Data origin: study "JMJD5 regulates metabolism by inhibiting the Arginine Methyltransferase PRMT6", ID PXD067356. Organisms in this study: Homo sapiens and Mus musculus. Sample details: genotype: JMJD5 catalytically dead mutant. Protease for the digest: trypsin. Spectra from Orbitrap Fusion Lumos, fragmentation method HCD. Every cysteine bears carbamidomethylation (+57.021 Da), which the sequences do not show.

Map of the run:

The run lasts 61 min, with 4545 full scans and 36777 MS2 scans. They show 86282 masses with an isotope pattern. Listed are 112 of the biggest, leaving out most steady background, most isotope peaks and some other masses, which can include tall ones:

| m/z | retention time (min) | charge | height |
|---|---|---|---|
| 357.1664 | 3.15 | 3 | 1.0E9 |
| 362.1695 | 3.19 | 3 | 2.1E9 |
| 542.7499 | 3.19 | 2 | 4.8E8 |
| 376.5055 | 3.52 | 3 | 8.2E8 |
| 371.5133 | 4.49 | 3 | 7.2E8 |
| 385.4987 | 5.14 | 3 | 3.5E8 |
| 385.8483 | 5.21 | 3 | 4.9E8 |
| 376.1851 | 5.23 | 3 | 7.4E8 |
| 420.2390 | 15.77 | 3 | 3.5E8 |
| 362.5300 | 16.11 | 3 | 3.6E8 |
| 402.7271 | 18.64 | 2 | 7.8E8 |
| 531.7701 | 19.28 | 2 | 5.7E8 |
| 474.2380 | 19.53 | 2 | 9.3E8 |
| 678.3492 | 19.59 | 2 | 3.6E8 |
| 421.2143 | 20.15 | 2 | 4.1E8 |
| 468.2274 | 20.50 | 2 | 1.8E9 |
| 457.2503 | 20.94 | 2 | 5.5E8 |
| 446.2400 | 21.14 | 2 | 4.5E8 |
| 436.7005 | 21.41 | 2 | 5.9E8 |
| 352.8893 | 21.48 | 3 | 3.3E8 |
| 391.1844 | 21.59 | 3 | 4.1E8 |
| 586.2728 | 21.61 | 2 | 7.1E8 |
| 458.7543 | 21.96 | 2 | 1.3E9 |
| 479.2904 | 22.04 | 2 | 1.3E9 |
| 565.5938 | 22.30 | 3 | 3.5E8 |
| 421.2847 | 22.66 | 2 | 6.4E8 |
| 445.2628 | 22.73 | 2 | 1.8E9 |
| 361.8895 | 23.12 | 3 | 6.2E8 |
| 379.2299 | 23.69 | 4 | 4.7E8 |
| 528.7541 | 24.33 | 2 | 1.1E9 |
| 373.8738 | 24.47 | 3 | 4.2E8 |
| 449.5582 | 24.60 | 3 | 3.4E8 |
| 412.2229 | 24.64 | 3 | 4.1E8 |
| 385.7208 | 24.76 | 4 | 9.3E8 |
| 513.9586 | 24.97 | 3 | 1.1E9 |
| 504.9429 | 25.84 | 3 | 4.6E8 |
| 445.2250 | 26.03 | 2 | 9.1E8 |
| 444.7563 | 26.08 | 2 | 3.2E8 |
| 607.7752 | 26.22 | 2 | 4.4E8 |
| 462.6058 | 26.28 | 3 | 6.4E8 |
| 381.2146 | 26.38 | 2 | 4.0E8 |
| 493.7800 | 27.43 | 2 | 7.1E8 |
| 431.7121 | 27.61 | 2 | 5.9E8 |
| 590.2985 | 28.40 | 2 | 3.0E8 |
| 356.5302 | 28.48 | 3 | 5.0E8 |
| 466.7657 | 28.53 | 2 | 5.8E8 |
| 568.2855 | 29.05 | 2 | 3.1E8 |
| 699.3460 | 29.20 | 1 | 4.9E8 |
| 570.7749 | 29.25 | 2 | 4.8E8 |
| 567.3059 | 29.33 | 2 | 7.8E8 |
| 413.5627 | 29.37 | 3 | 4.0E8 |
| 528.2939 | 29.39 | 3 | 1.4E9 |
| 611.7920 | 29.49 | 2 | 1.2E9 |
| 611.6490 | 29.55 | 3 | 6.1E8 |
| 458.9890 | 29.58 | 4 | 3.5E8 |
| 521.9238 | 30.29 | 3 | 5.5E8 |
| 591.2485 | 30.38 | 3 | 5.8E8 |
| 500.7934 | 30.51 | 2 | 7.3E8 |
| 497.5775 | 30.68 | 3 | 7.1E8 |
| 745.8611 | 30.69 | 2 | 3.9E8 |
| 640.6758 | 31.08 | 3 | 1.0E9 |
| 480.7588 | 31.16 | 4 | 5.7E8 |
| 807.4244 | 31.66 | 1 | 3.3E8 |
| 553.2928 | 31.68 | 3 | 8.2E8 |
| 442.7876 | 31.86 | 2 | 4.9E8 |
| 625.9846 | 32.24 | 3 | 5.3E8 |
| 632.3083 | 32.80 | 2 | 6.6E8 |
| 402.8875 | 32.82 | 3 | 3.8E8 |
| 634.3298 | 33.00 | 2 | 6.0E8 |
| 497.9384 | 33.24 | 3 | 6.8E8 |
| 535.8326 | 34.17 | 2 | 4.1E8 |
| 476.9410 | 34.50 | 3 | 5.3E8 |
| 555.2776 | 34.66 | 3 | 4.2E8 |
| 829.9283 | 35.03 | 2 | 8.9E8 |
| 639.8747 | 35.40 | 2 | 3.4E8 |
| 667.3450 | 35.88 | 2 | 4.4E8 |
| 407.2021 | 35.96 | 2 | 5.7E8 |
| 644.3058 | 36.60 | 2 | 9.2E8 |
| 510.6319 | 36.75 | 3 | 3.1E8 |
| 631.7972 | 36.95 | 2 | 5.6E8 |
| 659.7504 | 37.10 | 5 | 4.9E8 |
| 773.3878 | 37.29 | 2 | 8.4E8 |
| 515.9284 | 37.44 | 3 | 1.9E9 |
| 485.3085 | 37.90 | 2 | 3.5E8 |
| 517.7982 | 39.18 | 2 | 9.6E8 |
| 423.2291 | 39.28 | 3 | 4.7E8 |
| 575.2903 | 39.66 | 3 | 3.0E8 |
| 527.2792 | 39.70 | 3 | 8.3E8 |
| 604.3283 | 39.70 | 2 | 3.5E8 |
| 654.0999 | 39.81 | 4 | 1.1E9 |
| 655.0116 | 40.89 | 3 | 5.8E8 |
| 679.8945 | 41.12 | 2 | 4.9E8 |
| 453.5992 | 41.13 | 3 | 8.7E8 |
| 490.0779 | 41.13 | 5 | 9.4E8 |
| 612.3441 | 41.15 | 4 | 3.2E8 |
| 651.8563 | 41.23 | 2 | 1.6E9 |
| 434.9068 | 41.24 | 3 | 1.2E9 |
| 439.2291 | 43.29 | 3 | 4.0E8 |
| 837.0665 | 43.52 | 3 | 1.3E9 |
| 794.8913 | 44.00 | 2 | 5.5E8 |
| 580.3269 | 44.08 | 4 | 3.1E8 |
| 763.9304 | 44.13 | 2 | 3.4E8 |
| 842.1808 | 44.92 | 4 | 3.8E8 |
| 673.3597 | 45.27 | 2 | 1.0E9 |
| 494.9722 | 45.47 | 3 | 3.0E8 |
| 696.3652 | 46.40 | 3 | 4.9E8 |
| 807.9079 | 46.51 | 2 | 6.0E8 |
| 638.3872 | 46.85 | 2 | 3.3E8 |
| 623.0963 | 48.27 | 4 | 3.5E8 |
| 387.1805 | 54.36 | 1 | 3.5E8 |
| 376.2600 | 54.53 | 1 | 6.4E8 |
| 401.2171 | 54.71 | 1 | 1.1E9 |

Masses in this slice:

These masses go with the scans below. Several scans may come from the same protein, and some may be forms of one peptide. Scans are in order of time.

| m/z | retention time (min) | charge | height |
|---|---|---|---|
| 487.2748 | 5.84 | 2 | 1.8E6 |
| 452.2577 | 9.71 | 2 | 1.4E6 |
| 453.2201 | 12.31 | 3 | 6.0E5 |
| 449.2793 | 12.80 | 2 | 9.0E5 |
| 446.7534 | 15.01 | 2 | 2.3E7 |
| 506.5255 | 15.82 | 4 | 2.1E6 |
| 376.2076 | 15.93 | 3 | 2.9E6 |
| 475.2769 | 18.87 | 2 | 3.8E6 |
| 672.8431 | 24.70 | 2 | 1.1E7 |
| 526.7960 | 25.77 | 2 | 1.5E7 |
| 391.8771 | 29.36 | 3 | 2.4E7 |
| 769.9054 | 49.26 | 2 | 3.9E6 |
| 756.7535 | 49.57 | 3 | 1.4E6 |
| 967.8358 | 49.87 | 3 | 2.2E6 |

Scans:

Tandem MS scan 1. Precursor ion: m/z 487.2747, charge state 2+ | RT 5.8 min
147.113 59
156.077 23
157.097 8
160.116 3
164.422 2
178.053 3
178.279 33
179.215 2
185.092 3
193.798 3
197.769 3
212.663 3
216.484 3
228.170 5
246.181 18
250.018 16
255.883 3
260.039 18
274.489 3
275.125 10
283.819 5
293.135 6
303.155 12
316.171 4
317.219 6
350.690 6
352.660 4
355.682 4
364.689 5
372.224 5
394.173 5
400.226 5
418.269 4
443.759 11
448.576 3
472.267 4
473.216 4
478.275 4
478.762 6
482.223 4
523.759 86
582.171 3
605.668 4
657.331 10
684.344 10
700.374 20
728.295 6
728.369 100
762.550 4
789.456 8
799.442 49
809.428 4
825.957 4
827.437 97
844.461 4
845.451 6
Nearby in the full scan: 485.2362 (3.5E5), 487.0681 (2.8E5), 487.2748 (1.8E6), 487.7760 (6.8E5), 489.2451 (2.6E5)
Assignments: 147.113 = y1, 246.181 = y2, 317.219 = y3, 418.269 = y4, 789.456 = y7, 443.759 = y8 2+, 185.092 = b2, 657.331 = b6, 728.369 = b7, 364.689 = b7 2+, 827.437 = b8, 228.170 = y2-H2O, 355.682 = b7-H2O 2+, 809.428 = b8-H2O, 157.097 = a2, 700.374 = a7, 799.442 = a8, 478.275 = precursor-H2O 2+, 478.762 = precursor-NH3 2+
First choice: SPNRTTAVK
How sure: almost certain, 99%
Close rivals: none

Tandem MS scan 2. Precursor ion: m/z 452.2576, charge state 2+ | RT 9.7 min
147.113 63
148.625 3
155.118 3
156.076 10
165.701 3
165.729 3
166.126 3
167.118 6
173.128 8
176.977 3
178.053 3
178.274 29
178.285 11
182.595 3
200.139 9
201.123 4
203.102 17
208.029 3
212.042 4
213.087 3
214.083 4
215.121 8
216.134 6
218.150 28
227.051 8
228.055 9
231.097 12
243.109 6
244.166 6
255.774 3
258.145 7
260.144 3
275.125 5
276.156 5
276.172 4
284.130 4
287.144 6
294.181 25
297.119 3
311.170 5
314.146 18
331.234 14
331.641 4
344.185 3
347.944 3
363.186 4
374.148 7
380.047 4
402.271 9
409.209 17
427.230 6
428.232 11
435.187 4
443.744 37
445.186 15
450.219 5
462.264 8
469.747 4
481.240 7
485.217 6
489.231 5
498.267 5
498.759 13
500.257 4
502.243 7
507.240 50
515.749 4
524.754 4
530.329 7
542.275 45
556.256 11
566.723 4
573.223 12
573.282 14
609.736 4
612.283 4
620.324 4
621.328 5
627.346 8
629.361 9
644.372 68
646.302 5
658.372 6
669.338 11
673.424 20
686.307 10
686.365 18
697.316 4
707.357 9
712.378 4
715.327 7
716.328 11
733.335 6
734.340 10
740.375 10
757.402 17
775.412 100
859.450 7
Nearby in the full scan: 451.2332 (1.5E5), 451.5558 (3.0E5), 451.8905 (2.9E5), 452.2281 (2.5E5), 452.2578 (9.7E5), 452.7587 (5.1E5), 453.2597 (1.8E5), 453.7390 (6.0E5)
Assignments: 147.113 = y1, 218.150 = y2, 331.234 = y3, 402.271 = y4, 530.329 = y5, 644.372 = y6, 775.412 = y7, 260.144 = b2, 502.243 = b4, 573.282 = b5, 287.144 = b5 2+, 686.365 = b6, 757.402 = b7, 201.123 = y2-NH3, 627.346 = y6-NH3, 485.217 = b4-NH3, 556.256 = b5-NH3, 669.338 = b6-NH3, 740.375 = b7-NH3, 658.372 = a6, 443.744 = precursor-NH3 2+, 243.109 = int(NQ), 314.146 = int(NQA), 374.148 = int(MNQ), 427.230 = int(NQAL), 445.186 = int(MNQA)
First choice: KMNQALAK
How sure: almost certain, 99%
Close rivals: none
Probable second peptide in the scan: KAESTESIGSSEK (3+, m/z 451.56): 200.139 = b2, 276.156 = y2, 363.186 = y3, 450.219 = y4, 507.240 = y5, 620.324 = y6, 646.302 = b6, 707.357 = y7, 733.335 = b7

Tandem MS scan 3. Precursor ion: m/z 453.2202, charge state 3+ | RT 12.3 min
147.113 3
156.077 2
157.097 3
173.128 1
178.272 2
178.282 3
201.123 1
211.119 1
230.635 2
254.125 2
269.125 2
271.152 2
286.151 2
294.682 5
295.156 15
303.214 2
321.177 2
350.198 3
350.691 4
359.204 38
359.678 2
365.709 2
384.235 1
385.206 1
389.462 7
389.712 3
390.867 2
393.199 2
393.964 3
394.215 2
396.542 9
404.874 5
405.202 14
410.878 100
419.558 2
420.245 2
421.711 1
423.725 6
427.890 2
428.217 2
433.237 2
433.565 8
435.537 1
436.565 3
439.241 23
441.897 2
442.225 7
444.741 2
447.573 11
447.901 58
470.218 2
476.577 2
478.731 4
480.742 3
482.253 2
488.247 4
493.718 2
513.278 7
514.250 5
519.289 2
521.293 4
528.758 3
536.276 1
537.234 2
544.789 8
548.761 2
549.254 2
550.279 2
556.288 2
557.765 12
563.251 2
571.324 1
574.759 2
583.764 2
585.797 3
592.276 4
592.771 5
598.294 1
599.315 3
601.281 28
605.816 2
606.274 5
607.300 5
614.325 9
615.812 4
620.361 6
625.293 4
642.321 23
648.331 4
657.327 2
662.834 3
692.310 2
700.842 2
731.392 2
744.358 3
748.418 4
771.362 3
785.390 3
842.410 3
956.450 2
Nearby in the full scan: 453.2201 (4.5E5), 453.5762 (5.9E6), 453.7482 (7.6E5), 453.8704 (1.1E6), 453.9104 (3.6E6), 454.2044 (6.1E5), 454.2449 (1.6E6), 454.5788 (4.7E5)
Assignments: 147.113 = y1, 519.289 = y4, 648.331 = y5, 785.390 = y6, 393.199 = y6 2+, 842.410 = y7, 421.711 = y7 2+, 956.450 = y8, 478.731 = y8 2+, 514.250 = y9 2+, 557.765 = y10 2+, 601.281 = y11 2+, 157.097 = b1, 606.274 = b11 2+, 470.218 = y8-NH3 2+, 548.761 = y10-H2O 2+, 549.254 = y10-NH3 2+, 592.276 = y11-H2O 2+, 592.771 = y11-NH3 2+, 692.310 = b7-H2O
First choice: [+43.0058]-LSSANGHEERSK
How sure: highly likely, 90%
Close rivals: none

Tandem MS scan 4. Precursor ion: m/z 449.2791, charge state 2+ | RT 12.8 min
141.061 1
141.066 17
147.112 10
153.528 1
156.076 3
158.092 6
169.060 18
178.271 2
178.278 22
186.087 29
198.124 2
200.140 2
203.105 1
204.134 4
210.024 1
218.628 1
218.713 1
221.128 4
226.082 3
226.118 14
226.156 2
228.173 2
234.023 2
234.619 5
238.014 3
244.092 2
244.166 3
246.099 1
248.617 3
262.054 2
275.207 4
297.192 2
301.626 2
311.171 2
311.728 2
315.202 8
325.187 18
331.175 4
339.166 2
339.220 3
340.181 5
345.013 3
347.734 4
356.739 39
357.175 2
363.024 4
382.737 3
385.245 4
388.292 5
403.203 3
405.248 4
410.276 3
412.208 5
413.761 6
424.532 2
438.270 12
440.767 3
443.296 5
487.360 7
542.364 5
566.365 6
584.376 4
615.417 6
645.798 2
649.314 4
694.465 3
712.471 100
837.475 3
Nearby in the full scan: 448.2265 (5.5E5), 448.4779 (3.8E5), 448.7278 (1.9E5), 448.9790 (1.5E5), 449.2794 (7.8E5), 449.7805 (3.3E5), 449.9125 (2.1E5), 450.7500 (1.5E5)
Assignments: 147.112 = y1, 275.207 = y2, 388.292 = y3, 487.360 = y4, 615.417 = y5, 712.471 = y6, 356.739 = y6 2+, 413.761 = y7 2+, 186.087 = b2, 405.248 = y7-NH3 2+, 169.060 = b2-NH3, 158.092 = a2, 440.767 = precursor-NH3 2+, 198.124 = int(PQ-CO), 226.118 = int(PQ), 325.187 = int(PQV), 438.270 = int(PQVL), 566.365 = int(PQVLK)
First choice: ANPQVLKK
How sure: almost certain, 99%
Close rivals: none

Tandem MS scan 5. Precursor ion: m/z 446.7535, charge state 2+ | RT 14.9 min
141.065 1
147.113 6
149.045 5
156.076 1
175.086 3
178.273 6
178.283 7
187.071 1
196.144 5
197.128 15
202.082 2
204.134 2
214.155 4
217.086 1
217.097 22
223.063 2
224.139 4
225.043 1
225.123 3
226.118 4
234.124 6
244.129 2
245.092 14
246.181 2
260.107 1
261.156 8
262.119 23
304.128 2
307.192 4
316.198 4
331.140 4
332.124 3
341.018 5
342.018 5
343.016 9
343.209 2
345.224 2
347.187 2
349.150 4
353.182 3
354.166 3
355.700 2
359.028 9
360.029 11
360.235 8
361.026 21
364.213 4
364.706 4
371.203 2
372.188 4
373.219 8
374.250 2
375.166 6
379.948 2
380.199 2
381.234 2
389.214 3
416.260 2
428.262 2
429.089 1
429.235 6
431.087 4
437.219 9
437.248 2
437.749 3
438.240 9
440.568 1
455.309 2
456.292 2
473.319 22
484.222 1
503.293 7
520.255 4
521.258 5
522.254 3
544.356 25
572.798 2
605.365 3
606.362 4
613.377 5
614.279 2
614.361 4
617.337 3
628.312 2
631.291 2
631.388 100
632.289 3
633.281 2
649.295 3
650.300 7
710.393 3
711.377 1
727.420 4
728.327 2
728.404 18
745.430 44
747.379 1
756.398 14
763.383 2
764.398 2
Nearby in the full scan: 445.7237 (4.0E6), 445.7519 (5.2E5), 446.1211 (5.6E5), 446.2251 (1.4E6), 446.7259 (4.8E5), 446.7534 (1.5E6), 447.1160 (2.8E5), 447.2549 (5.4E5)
Assignments: 147.113 = y1, 204.134 = y2, 360.235 = y3, 473.319 = y4, 544.356 = y5, 631.388 = y6, 316.198 = y6 2+, 745.430 = y7, 373.219 = y7 2+, 262.119 = b2, 349.150 = b3, 343.209 = y3-NH3, 455.309 = y4-H2O, 456.292 = y4-NH3, 613.377 = y6-H2O, 614.361 = y6-NH3, 307.192 = y6-H2O 2+, 727.420 = y7-H2O, 728.404 = y7-NH3, 364.213 = y7-H2O 2+, 364.706 = y7-NH3 2+, 245.092 = b2-NH3, 331.140 = b3-H2O, 332.124 = b3-NH3, 234.124 = a2, 437.749 = precursor-H2O 2+, 438.240 = precursor-NH3 2+, 202.082 = int(NS), 428.262 = int(SAIR)
First choice: FNSAIRGK
How sure: almost certain, 99%
Close rivals: none

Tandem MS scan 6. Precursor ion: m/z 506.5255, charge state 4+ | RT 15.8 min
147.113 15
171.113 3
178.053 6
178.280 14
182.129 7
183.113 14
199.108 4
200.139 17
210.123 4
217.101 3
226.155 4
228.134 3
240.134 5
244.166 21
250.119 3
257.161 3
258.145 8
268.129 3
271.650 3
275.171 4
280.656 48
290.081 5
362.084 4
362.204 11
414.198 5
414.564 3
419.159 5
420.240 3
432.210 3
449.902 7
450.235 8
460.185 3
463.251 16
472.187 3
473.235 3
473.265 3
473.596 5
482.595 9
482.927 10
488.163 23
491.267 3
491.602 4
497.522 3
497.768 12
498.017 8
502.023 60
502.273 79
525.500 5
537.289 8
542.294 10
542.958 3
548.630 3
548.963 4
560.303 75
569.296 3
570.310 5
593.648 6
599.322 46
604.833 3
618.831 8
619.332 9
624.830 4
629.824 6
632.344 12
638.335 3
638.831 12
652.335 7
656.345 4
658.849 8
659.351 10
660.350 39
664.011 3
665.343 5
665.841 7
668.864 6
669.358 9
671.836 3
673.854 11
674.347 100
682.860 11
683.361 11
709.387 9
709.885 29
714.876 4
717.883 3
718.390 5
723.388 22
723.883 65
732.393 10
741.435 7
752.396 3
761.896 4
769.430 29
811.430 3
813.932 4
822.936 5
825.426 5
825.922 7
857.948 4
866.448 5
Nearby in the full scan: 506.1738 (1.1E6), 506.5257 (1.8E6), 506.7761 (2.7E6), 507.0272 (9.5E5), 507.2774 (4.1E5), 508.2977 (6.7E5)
Assignments: 147.113 = y1, 275.171 = y2, 362.204 = y3, 463.251 = y4, 560.303 = y5, 280.656 = y5 2+, 658.849 = y13 2+, 491.602 = y14 3+, 537.289 = y15 3+, 570.310 = y16 3+, 599.322 = y17 3+, 632.344 = y18 3+, 228.134 = b2, 682.860 = b13 2+, 732.393 = b14 2+, 257.161 = y2-H2O, 258.145 = y2-NH3, 542.294 = y5-H2O, 271.650 = y5-H2O 2+, 210.123 = b2-H2O, 638.335 = b12-H2O 2+, 638.831 = b12-NH3 2+, 673.854 = b13-H2O 2+, 674.347 = b13-NH3 2+, 723.388 = b14-H2O 2+, 723.883 = b14-NH3 2+, 822.936 = b16-NH3 2+, 866.448 = b17-NH3 2+, 200.139 = a2, 502.023 = precursor-H2O 4+, 502.273 = precursor-NH3 4+, 171.113 = int(AV), 199.108 = int(PT), 414.198 = int(PTSQ), 659.351 = y13 2+ iso1, 683.361 = b13 2+ iso1
First choice: QVSVHRSQRGGTAVPTSQK
How sure: almost certain, 99%
Close rivals: none

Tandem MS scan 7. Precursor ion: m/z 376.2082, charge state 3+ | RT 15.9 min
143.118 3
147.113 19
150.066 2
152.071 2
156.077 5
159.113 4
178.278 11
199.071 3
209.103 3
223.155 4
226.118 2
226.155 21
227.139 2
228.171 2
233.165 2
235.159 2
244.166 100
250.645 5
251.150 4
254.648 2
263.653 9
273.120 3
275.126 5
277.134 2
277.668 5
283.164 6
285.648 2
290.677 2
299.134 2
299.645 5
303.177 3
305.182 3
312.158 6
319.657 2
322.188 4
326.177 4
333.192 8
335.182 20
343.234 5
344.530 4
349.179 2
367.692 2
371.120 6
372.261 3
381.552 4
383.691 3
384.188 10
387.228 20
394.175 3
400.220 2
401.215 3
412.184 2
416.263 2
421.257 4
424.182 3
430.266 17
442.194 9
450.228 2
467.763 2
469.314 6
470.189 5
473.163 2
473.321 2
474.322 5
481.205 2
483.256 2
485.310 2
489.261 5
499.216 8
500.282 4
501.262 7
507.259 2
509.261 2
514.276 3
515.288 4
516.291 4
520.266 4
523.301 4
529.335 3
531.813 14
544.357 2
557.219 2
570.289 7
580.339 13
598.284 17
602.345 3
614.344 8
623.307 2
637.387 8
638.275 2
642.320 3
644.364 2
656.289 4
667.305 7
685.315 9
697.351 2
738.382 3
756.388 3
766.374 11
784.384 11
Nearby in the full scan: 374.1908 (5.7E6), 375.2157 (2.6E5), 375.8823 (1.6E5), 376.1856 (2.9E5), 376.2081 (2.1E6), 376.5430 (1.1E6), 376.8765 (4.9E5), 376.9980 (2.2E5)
Assignments: 147.113 = y1, 244.166 = y2, 529.335 = y5, 644.364 = y6, 384.188 = b3, 483.256 = b4, 598.284 = b5, 299.645 = b5 2+, 226.155 = y2-H2O, 227.139 = y2-NH3, 251.150 = b2-H2O, 570.289 = a5, 312.158 = int(PDV)
First choice: [+43.0058]-KPDVDITAPK
How sure: more likely than not, 80%
Close rivals: something else [less likely, 20%]

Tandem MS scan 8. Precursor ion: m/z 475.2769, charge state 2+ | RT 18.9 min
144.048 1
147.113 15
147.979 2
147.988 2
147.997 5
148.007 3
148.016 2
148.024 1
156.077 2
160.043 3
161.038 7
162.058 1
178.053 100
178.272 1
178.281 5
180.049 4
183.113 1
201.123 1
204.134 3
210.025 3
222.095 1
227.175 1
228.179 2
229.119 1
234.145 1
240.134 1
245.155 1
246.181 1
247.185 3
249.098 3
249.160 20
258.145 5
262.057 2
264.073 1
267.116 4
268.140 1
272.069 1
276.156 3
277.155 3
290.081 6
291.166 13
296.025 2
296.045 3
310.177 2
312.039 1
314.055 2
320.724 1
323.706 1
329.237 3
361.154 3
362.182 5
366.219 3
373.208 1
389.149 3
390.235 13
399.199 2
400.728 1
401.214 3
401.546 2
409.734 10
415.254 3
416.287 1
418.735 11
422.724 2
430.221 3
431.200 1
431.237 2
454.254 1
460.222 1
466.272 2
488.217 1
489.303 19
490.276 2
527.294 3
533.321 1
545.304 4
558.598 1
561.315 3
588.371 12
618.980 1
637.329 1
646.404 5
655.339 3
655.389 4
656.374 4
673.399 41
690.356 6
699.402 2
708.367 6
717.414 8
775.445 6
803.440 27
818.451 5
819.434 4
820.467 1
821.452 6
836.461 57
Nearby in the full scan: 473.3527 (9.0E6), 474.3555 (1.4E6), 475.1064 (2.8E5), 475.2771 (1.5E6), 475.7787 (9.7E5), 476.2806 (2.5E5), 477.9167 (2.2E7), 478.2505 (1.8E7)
Assignments: 147.113 = y1, 276.156 = y2, 673.399 = y6, 836.461 = y7, 418.735 = y7 2+, 277.155 = b2, 490.276 = b4, 561.315 = b5, 803.440 = b7, 258.145 = y2-H2O, 655.389 = y6-H2O, 656.374 = y6-NH3, 818.451 = y7-H2O, 819.434 = y7-NH3, 249.160 = a2, 533.321 = a5, 775.445 = a7, 466.272 = precursor-H2O 2+
First choice: IYGRALEK
How sure: almost certain, 98%
Close rivals: none

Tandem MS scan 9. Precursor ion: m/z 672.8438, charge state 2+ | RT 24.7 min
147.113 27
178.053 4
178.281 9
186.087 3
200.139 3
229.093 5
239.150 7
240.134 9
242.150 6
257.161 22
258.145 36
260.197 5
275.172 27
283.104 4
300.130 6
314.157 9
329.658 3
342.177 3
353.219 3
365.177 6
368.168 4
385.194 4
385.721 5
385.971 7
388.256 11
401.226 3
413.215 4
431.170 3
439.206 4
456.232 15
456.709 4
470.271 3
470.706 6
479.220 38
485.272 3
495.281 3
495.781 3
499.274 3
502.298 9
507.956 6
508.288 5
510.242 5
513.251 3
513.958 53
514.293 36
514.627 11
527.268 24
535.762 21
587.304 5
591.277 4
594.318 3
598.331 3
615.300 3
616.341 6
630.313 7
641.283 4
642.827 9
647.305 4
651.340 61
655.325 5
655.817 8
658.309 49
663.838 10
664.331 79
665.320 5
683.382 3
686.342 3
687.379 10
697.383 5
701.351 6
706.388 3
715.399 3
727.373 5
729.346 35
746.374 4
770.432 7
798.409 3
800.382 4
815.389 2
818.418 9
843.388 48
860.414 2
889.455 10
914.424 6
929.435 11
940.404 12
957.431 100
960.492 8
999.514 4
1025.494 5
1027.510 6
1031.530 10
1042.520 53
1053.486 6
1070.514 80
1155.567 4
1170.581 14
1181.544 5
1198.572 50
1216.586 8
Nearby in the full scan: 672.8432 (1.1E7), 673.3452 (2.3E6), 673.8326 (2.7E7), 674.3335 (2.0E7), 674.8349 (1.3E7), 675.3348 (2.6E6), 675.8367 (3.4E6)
Assignments: 147.113 = y1, 275.172 = y2, 388.256 = y3, 502.298 = y4, 616.341 = y5, 687.379 = y6, 818.418 = y7, 889.455 = y8, 960.492 = y9, 1031.530 = y10, 594.318 = y11 2+, 314.157 = b2, 385.194 = b3, 456.232 = b4, 527.268 = b5, 658.309 = b6, 329.658 = b6 2+, 729.346 = b7, 365.177 = b7 2+, 843.388 = b8, 957.431 = b9, 479.220 = b9 2+, 1070.514 = b10, 535.762 = b10 2+, 1198.572 = b11, 257.161 = y2-H2O, 258.145 = y2-NH3, 485.272 = y4-NH3, 368.168 = b3-NH3, 439.206 = b4-NH3, 510.242 = b5-NH3, 641.283 = b6-NH3, 940.404 = b9-NH3, 470.706 = b9-NH3 2+, 1053.486 = b10-NH3, 1181.544 = b11-NH3, 591.277 = b11-NH3 2+, 499.274 = a5, 630.313 = a6, 701.351 = a7, 815.389 = a8, 929.435 = a9, 1042.520 = a10, 1170.581 = a11, 663.838 = precursor-H2O 2+, 664.331 = precursor-NH3 2+, 186.087 = int(AN), 229.093 = int(NN), 242.150 = int(LQ), 300.130 = int(ANN), 342.177 = int(NNL), 413.215 = int(ANNL), 431.170 = int(MANN)
First choice: [+43.0058]-NRAAAMANNLQK
How sure: more likely than not, 70%
Close rivals: something else [less likely, 30%]

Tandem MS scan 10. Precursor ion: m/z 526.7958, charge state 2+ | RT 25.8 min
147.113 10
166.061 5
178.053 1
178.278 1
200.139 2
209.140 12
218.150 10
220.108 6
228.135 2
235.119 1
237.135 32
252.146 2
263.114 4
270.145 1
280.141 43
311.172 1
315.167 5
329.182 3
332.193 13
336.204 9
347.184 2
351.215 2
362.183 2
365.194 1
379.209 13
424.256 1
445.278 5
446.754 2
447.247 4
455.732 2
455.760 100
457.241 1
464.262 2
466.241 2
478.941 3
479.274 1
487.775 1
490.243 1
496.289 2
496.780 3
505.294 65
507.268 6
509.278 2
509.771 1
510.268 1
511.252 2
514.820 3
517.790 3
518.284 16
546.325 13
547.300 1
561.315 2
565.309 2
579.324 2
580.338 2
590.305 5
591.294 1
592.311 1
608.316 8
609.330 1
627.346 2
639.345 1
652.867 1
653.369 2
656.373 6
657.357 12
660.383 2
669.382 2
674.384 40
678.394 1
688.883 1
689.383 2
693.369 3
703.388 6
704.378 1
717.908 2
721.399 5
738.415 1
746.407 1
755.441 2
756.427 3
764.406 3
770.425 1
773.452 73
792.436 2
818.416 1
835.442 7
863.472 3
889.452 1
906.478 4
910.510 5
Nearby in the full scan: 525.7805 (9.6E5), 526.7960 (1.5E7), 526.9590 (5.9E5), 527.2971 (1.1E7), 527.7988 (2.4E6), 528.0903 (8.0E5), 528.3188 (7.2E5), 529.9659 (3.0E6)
Assignments: 147.113 = y1, 218.150 = y2, 332.193 = y3, 445.278 = y4, 546.325 = y5, 674.384 = y6, 773.452 = y7, 910.510 = y8, 455.760 = y8 2+, 280.141 = b2, 379.209 = b3, 507.268 = b4, 608.316 = b5, 721.399 = b6, 835.442 = b7, 906.478 = b8, 200.139 = y2-H2O, 315.167 = y3-NH3, 656.373 = y6-H2O, 657.357 = y6-NH3, 329.182 = y6-NH3 2+, 755.441 = y7-H2O, 756.427 = y7-NH3, 446.754 = y8-H2O 2+, 447.247 = y8-NH3 2+, 490.243 = b4-NH3, 590.305 = b5-H2O, 591.294 = b5-NH3, 703.388 = b6-H2O, 704.378 = b6-NH3, 818.416 = b7-NH3, 889.452 = b8-NH3, 252.146 = a2, 351.215 = a3, 479.274 = a4, 517.790 = precursor-H2O 2+, 518.284 = precursor-NH3 2+, 209.140 = int(HV-CO), 228.135 = int(VQ), 237.135 = int(HV), 365.194 = int(HVQ), 457.241 = int(QTIN), 466.241 = int(HVQT)
First choice: [+43.0058]-VHVQTINAK
How sure: highly likely, 90%
Close rivals: none

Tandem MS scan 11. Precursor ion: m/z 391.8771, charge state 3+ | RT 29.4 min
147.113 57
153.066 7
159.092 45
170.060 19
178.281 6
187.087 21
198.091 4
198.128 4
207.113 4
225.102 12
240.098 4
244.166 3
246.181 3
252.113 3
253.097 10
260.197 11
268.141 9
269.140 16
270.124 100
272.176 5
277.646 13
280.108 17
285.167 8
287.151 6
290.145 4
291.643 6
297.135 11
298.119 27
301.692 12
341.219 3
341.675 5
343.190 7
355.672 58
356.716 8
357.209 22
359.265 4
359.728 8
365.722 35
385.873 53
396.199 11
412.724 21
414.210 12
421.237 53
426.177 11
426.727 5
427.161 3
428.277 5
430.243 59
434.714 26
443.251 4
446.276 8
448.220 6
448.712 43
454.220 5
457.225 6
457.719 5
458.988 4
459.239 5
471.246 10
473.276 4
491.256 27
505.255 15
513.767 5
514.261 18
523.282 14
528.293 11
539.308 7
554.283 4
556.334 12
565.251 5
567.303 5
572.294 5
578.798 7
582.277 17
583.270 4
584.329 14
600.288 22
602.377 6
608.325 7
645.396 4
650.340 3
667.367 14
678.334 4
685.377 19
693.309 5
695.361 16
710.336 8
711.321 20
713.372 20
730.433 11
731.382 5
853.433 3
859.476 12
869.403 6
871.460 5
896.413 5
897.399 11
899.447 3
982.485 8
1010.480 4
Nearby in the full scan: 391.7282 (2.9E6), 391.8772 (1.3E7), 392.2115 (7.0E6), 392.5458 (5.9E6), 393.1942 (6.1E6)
Assignments: 147.113 = y1, 260.197 = y2, 446.276 = y3, 602.377 = y4, 301.692 = y4 2+, 730.433 = y5, 365.722 = y5 2+, 859.476 = y6, 430.243 = y6 2+, 523.282 = y7 2+, 457.719 = b6 2+, 514.261 = b7 2+, 357.209 = y5-NH3 2+, 421.237 = y6-H2O 2+, 297.135 = b2-H2O, 298.119 = b2-NH3, 426.177 = b3-H2O, 427.161 = b3-NH3, 710.336 = b5-H2O, 711.321 = b5-NH3, 355.672 = b5-H2O 2+, 896.413 = b6-H2O, 897.399 = b6-NH3, 448.712 = b6-H2O 2+, 1010.480 = b7-NH3, 505.255 = b7-H2O 2+, 287.151 = a2, 385.873 = precursor-H2O 3+, 285.167 = int(QR), 343.190 = int(RW), 396.199 = int(EQR-H2O), 414.210 = int(EQR), 471.246 = int(QRW), 584.329 = int(QRWI), 600.288 = int(WEQR), 159.092 = imm(W)
First choice: QWEQRWIK
How sure: almost certain, 99%
Close rivals: none

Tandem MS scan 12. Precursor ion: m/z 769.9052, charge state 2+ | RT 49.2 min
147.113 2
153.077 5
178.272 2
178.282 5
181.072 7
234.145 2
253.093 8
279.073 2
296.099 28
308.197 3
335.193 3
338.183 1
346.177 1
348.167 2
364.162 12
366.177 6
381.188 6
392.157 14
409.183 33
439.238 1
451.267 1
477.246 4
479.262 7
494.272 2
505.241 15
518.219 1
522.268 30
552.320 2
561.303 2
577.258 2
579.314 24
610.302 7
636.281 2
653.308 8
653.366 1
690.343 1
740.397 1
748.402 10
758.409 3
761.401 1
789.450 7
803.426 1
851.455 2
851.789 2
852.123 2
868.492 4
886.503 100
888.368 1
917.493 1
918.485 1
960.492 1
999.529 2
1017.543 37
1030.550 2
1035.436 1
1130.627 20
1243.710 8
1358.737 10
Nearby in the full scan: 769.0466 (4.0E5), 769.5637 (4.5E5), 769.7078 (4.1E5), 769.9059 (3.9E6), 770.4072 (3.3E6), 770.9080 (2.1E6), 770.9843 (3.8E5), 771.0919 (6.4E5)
Assignments: 147.113 = y1, 234.145 = y2, 335.193 = y3, 579.314 = y5, 789.450 = y7, 886.503 = y8, 1017.543 = y9, 1130.627 = y10, 1243.710 = y11, 1358.737 = y12, 181.072 = b1, 296.099 = b2, 409.183 = b3, 522.268 = b4, 653.308 = b5, 960.492 = b8, 561.303 = y5-H2O, 868.492 = y8-H2O, 999.529 = y9-H2O, 153.077 = a1, 381.188 = a3, 494.272 = a4, 308.197 = int(PPL), 346.177 = int(PFT), 439.238 = int(IMPP), 552.320 = int(PPLPF), 653.366 = int(PPLPFT)
First choice: [+43.0058]-HDIIMPPLPFTSK
How sure: highly likely, 90%
Close rivals: none

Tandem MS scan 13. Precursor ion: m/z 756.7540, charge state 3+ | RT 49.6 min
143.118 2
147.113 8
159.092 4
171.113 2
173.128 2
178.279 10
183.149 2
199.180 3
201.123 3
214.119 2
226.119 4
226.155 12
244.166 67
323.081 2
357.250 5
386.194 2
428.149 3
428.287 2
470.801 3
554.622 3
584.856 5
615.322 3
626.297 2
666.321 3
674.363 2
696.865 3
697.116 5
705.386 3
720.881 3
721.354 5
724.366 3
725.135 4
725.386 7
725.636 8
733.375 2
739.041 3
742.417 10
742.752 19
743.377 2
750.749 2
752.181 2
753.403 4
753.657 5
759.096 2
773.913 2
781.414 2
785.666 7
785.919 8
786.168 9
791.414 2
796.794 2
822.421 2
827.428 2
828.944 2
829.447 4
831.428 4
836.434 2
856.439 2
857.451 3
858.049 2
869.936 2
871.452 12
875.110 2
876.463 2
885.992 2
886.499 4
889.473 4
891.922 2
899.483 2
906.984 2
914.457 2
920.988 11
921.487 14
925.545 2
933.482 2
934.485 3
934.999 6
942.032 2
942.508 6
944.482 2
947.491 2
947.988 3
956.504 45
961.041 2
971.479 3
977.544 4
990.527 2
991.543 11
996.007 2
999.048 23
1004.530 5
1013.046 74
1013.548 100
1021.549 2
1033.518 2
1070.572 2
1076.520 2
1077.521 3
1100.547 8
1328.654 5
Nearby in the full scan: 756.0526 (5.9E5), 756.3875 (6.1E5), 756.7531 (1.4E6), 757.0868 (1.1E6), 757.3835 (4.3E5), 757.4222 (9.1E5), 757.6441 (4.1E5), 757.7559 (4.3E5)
Assignments: 147.113 = y1, 244.166 = y2, 357.250 = y3, 428.287 = y4, 470.801 = y9 2+, 584.856 = y11 2+, 828.944 = y16 2+, 942.032 = y18 2+, 386.194 = b2, 1100.547 = b9, 1328.654 = b11, 871.452 = b15 2+, 920.988 = b16 2+, 956.504 = b17 2+, 1013.046 = b18 2+, 226.155 = y2-H2O, 753.403 = b6-NH3, 827.428 = b14-NH3 2+, 947.491 = b17-H2O 2+, 947.988 = b17-NH3 2+, 1004.530 = b18-NH3 2+, 750.749 = precursor-H2O 3+, 159.092 = imm(W), 829.447 = y16 2+ iso1, 921.487 = b16 2+ iso1, 1013.548 = b18 2+ iso1
First choice: [+43.0058]-WRILSATNDLDRVSAVALPK
How sure: less likely, 35%
Close rivals: something else [more likely than not, 65%]

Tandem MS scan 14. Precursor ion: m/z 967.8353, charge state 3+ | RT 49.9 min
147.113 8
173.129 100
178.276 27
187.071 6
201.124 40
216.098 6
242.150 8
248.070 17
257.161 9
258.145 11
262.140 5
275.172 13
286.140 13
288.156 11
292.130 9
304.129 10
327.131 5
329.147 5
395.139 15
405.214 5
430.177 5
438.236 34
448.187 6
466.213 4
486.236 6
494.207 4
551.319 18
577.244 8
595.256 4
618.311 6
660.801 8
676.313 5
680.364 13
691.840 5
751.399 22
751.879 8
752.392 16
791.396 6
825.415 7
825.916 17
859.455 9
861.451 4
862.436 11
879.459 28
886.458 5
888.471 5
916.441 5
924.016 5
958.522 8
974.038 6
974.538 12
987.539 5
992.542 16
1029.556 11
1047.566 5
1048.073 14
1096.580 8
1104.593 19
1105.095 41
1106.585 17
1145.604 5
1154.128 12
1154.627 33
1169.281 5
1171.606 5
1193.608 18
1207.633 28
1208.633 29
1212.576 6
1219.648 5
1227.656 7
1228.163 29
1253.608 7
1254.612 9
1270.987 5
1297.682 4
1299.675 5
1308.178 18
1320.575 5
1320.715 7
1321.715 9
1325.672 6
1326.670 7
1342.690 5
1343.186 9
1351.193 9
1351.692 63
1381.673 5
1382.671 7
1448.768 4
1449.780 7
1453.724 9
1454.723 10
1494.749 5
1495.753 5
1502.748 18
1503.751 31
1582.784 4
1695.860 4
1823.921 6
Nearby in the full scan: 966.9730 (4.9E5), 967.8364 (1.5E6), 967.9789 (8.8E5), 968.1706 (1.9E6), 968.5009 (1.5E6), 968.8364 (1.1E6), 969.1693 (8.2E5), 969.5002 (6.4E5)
Assignments: 147.113 = y1, 275.172 = y2, 438.236 = y3, 551.319 = y4, 680.364 = y5, 751.399 = y6, 879.459 = y7, 992.542 = y8, 1106.585 = y9, 1207.633 = y10, 1320.715 = y11, 1448.768 = y12, 974.038 = y16 2+, 1047.566 = y17 2+, 1104.593 = y18 2+, 1154.128 = y19 2+, 1227.656 = y20 2+, 1351.193 = y22 2+, 201.124 = b2, 288.156 = b3, 448.187 = b4, 595.256 = b5, 1212.576 = b10, 1325.672 = b11, 1453.724 = b12, 791.396 = b13 2+, 257.161 = y2-H2O, 258.145 = y2-NH3, 861.451 = y7-H2O, 862.436 = y7-NH3, 974.538 = y8-H2O, 1145.604 = y19-NH3 2+, 1342.690 = y22-NH3 2+, 430.177 = b4-H2O, 577.244 = b5-H2O, 676.313 = b6-H2O, 173.129 = a2, 1297.682 = a11, 216.098 = int(TN), 242.150 = int(LQ), 248.070 = int(SC), 292.130 = int(YQ), 329.147 = int(QAE), 395.139 = int(SCF), 405.214 = int(IYQ), 494.207 = int(VSCF), 1105.095 = y18 2+ iso1, 1208.633 = y10 iso1, 1321.715 = y11 iso1, 1326.670 = b11 iso1, 1343.186 = y22-NH3 2+ iso1, 1449.780 = y12 iso1, 1454.723 = b12 iso1
First choice: TVSCFVNFTRLQQITNIQAEIYQK
How sure: almost certain, 99%
Close rivals: none
Probable second peptide in the scan: EGVFPDNFAVQINELDK (2+, m/z 967.98): 187.071 = b2, 262.140 = y2, 286.140 = b3, 618.311 = y5, 859.455 = y7, 958.522 = y8, 1029.556 = y9, 1502.748 = y13

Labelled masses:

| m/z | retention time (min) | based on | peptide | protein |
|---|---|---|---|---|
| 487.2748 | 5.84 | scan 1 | SPNRTTAVK | MED16 |
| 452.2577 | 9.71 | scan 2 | KMNQALAK | HAUS2 |
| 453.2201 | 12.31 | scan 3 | [+43.0058]-LSSANGHEERSK | RBM39 |
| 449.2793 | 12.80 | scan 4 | ANPQVLKK | PPP2R5C (or a close relative) |
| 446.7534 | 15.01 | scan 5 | FNSAIRGK | RBM39 |
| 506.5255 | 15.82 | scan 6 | QVSVHRSQRGGTAVPTSQK | TIMM21 |
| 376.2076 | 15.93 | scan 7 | [+43.0058]-KPDVDITAPK (uncertain) | Ahnak, if the peptide is right |
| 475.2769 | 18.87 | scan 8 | IYGRALEK | TIMM21 |
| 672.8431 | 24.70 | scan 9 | [+43.0058]-NRAAAMANNLQK (uncertain) | RBM39, if the peptide is right |
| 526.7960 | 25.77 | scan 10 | [+43.0058]-VHVQTINAK | HAUS2 |
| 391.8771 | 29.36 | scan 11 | QWEQRWIK | MED16 |
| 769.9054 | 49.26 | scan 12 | [+43.0058]-HDIIMPPLPFTSK | HAUS2 |
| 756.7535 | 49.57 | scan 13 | [+43.0058]-WRILSATNDLDRVSAVALPK (only a guess) | MED16, if the peptide is right |
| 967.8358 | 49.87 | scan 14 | TVSCFVNFTRLQQITNIQAEIYQK | HAUS2 |

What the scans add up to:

- Scans 1 and 11: 2 peptides of Mediator of RNA polymerase II transcription subunit 16 (MED16, Q9Y2X0). These scans cover residues 809-825 of its 877 residues. Scan 13 may belong here too.
- Scans 2, 10, 12 and 14: 4 peptides of HAUS augmin-like complex subunit 2 (HAUS2, Q9NVX0). These scans cover residues 40-63, 165-172 and 214-235 of its 235 residues.
- Scans 3 and 5: 2 peptides of RNA-binding protein 39 (RBM39, Q14498). These scans cover residues 22-33 and 104-111 of its 530 residues. Scan 9 may belong here too.
- Scans 6 and 8: 2 peptides of Mitochondrial import inner membrane translocase subunit Tim21 (TIMM21, Q9BVV7). These scans cover residues 82-100 and 141-148 of its 248 residues.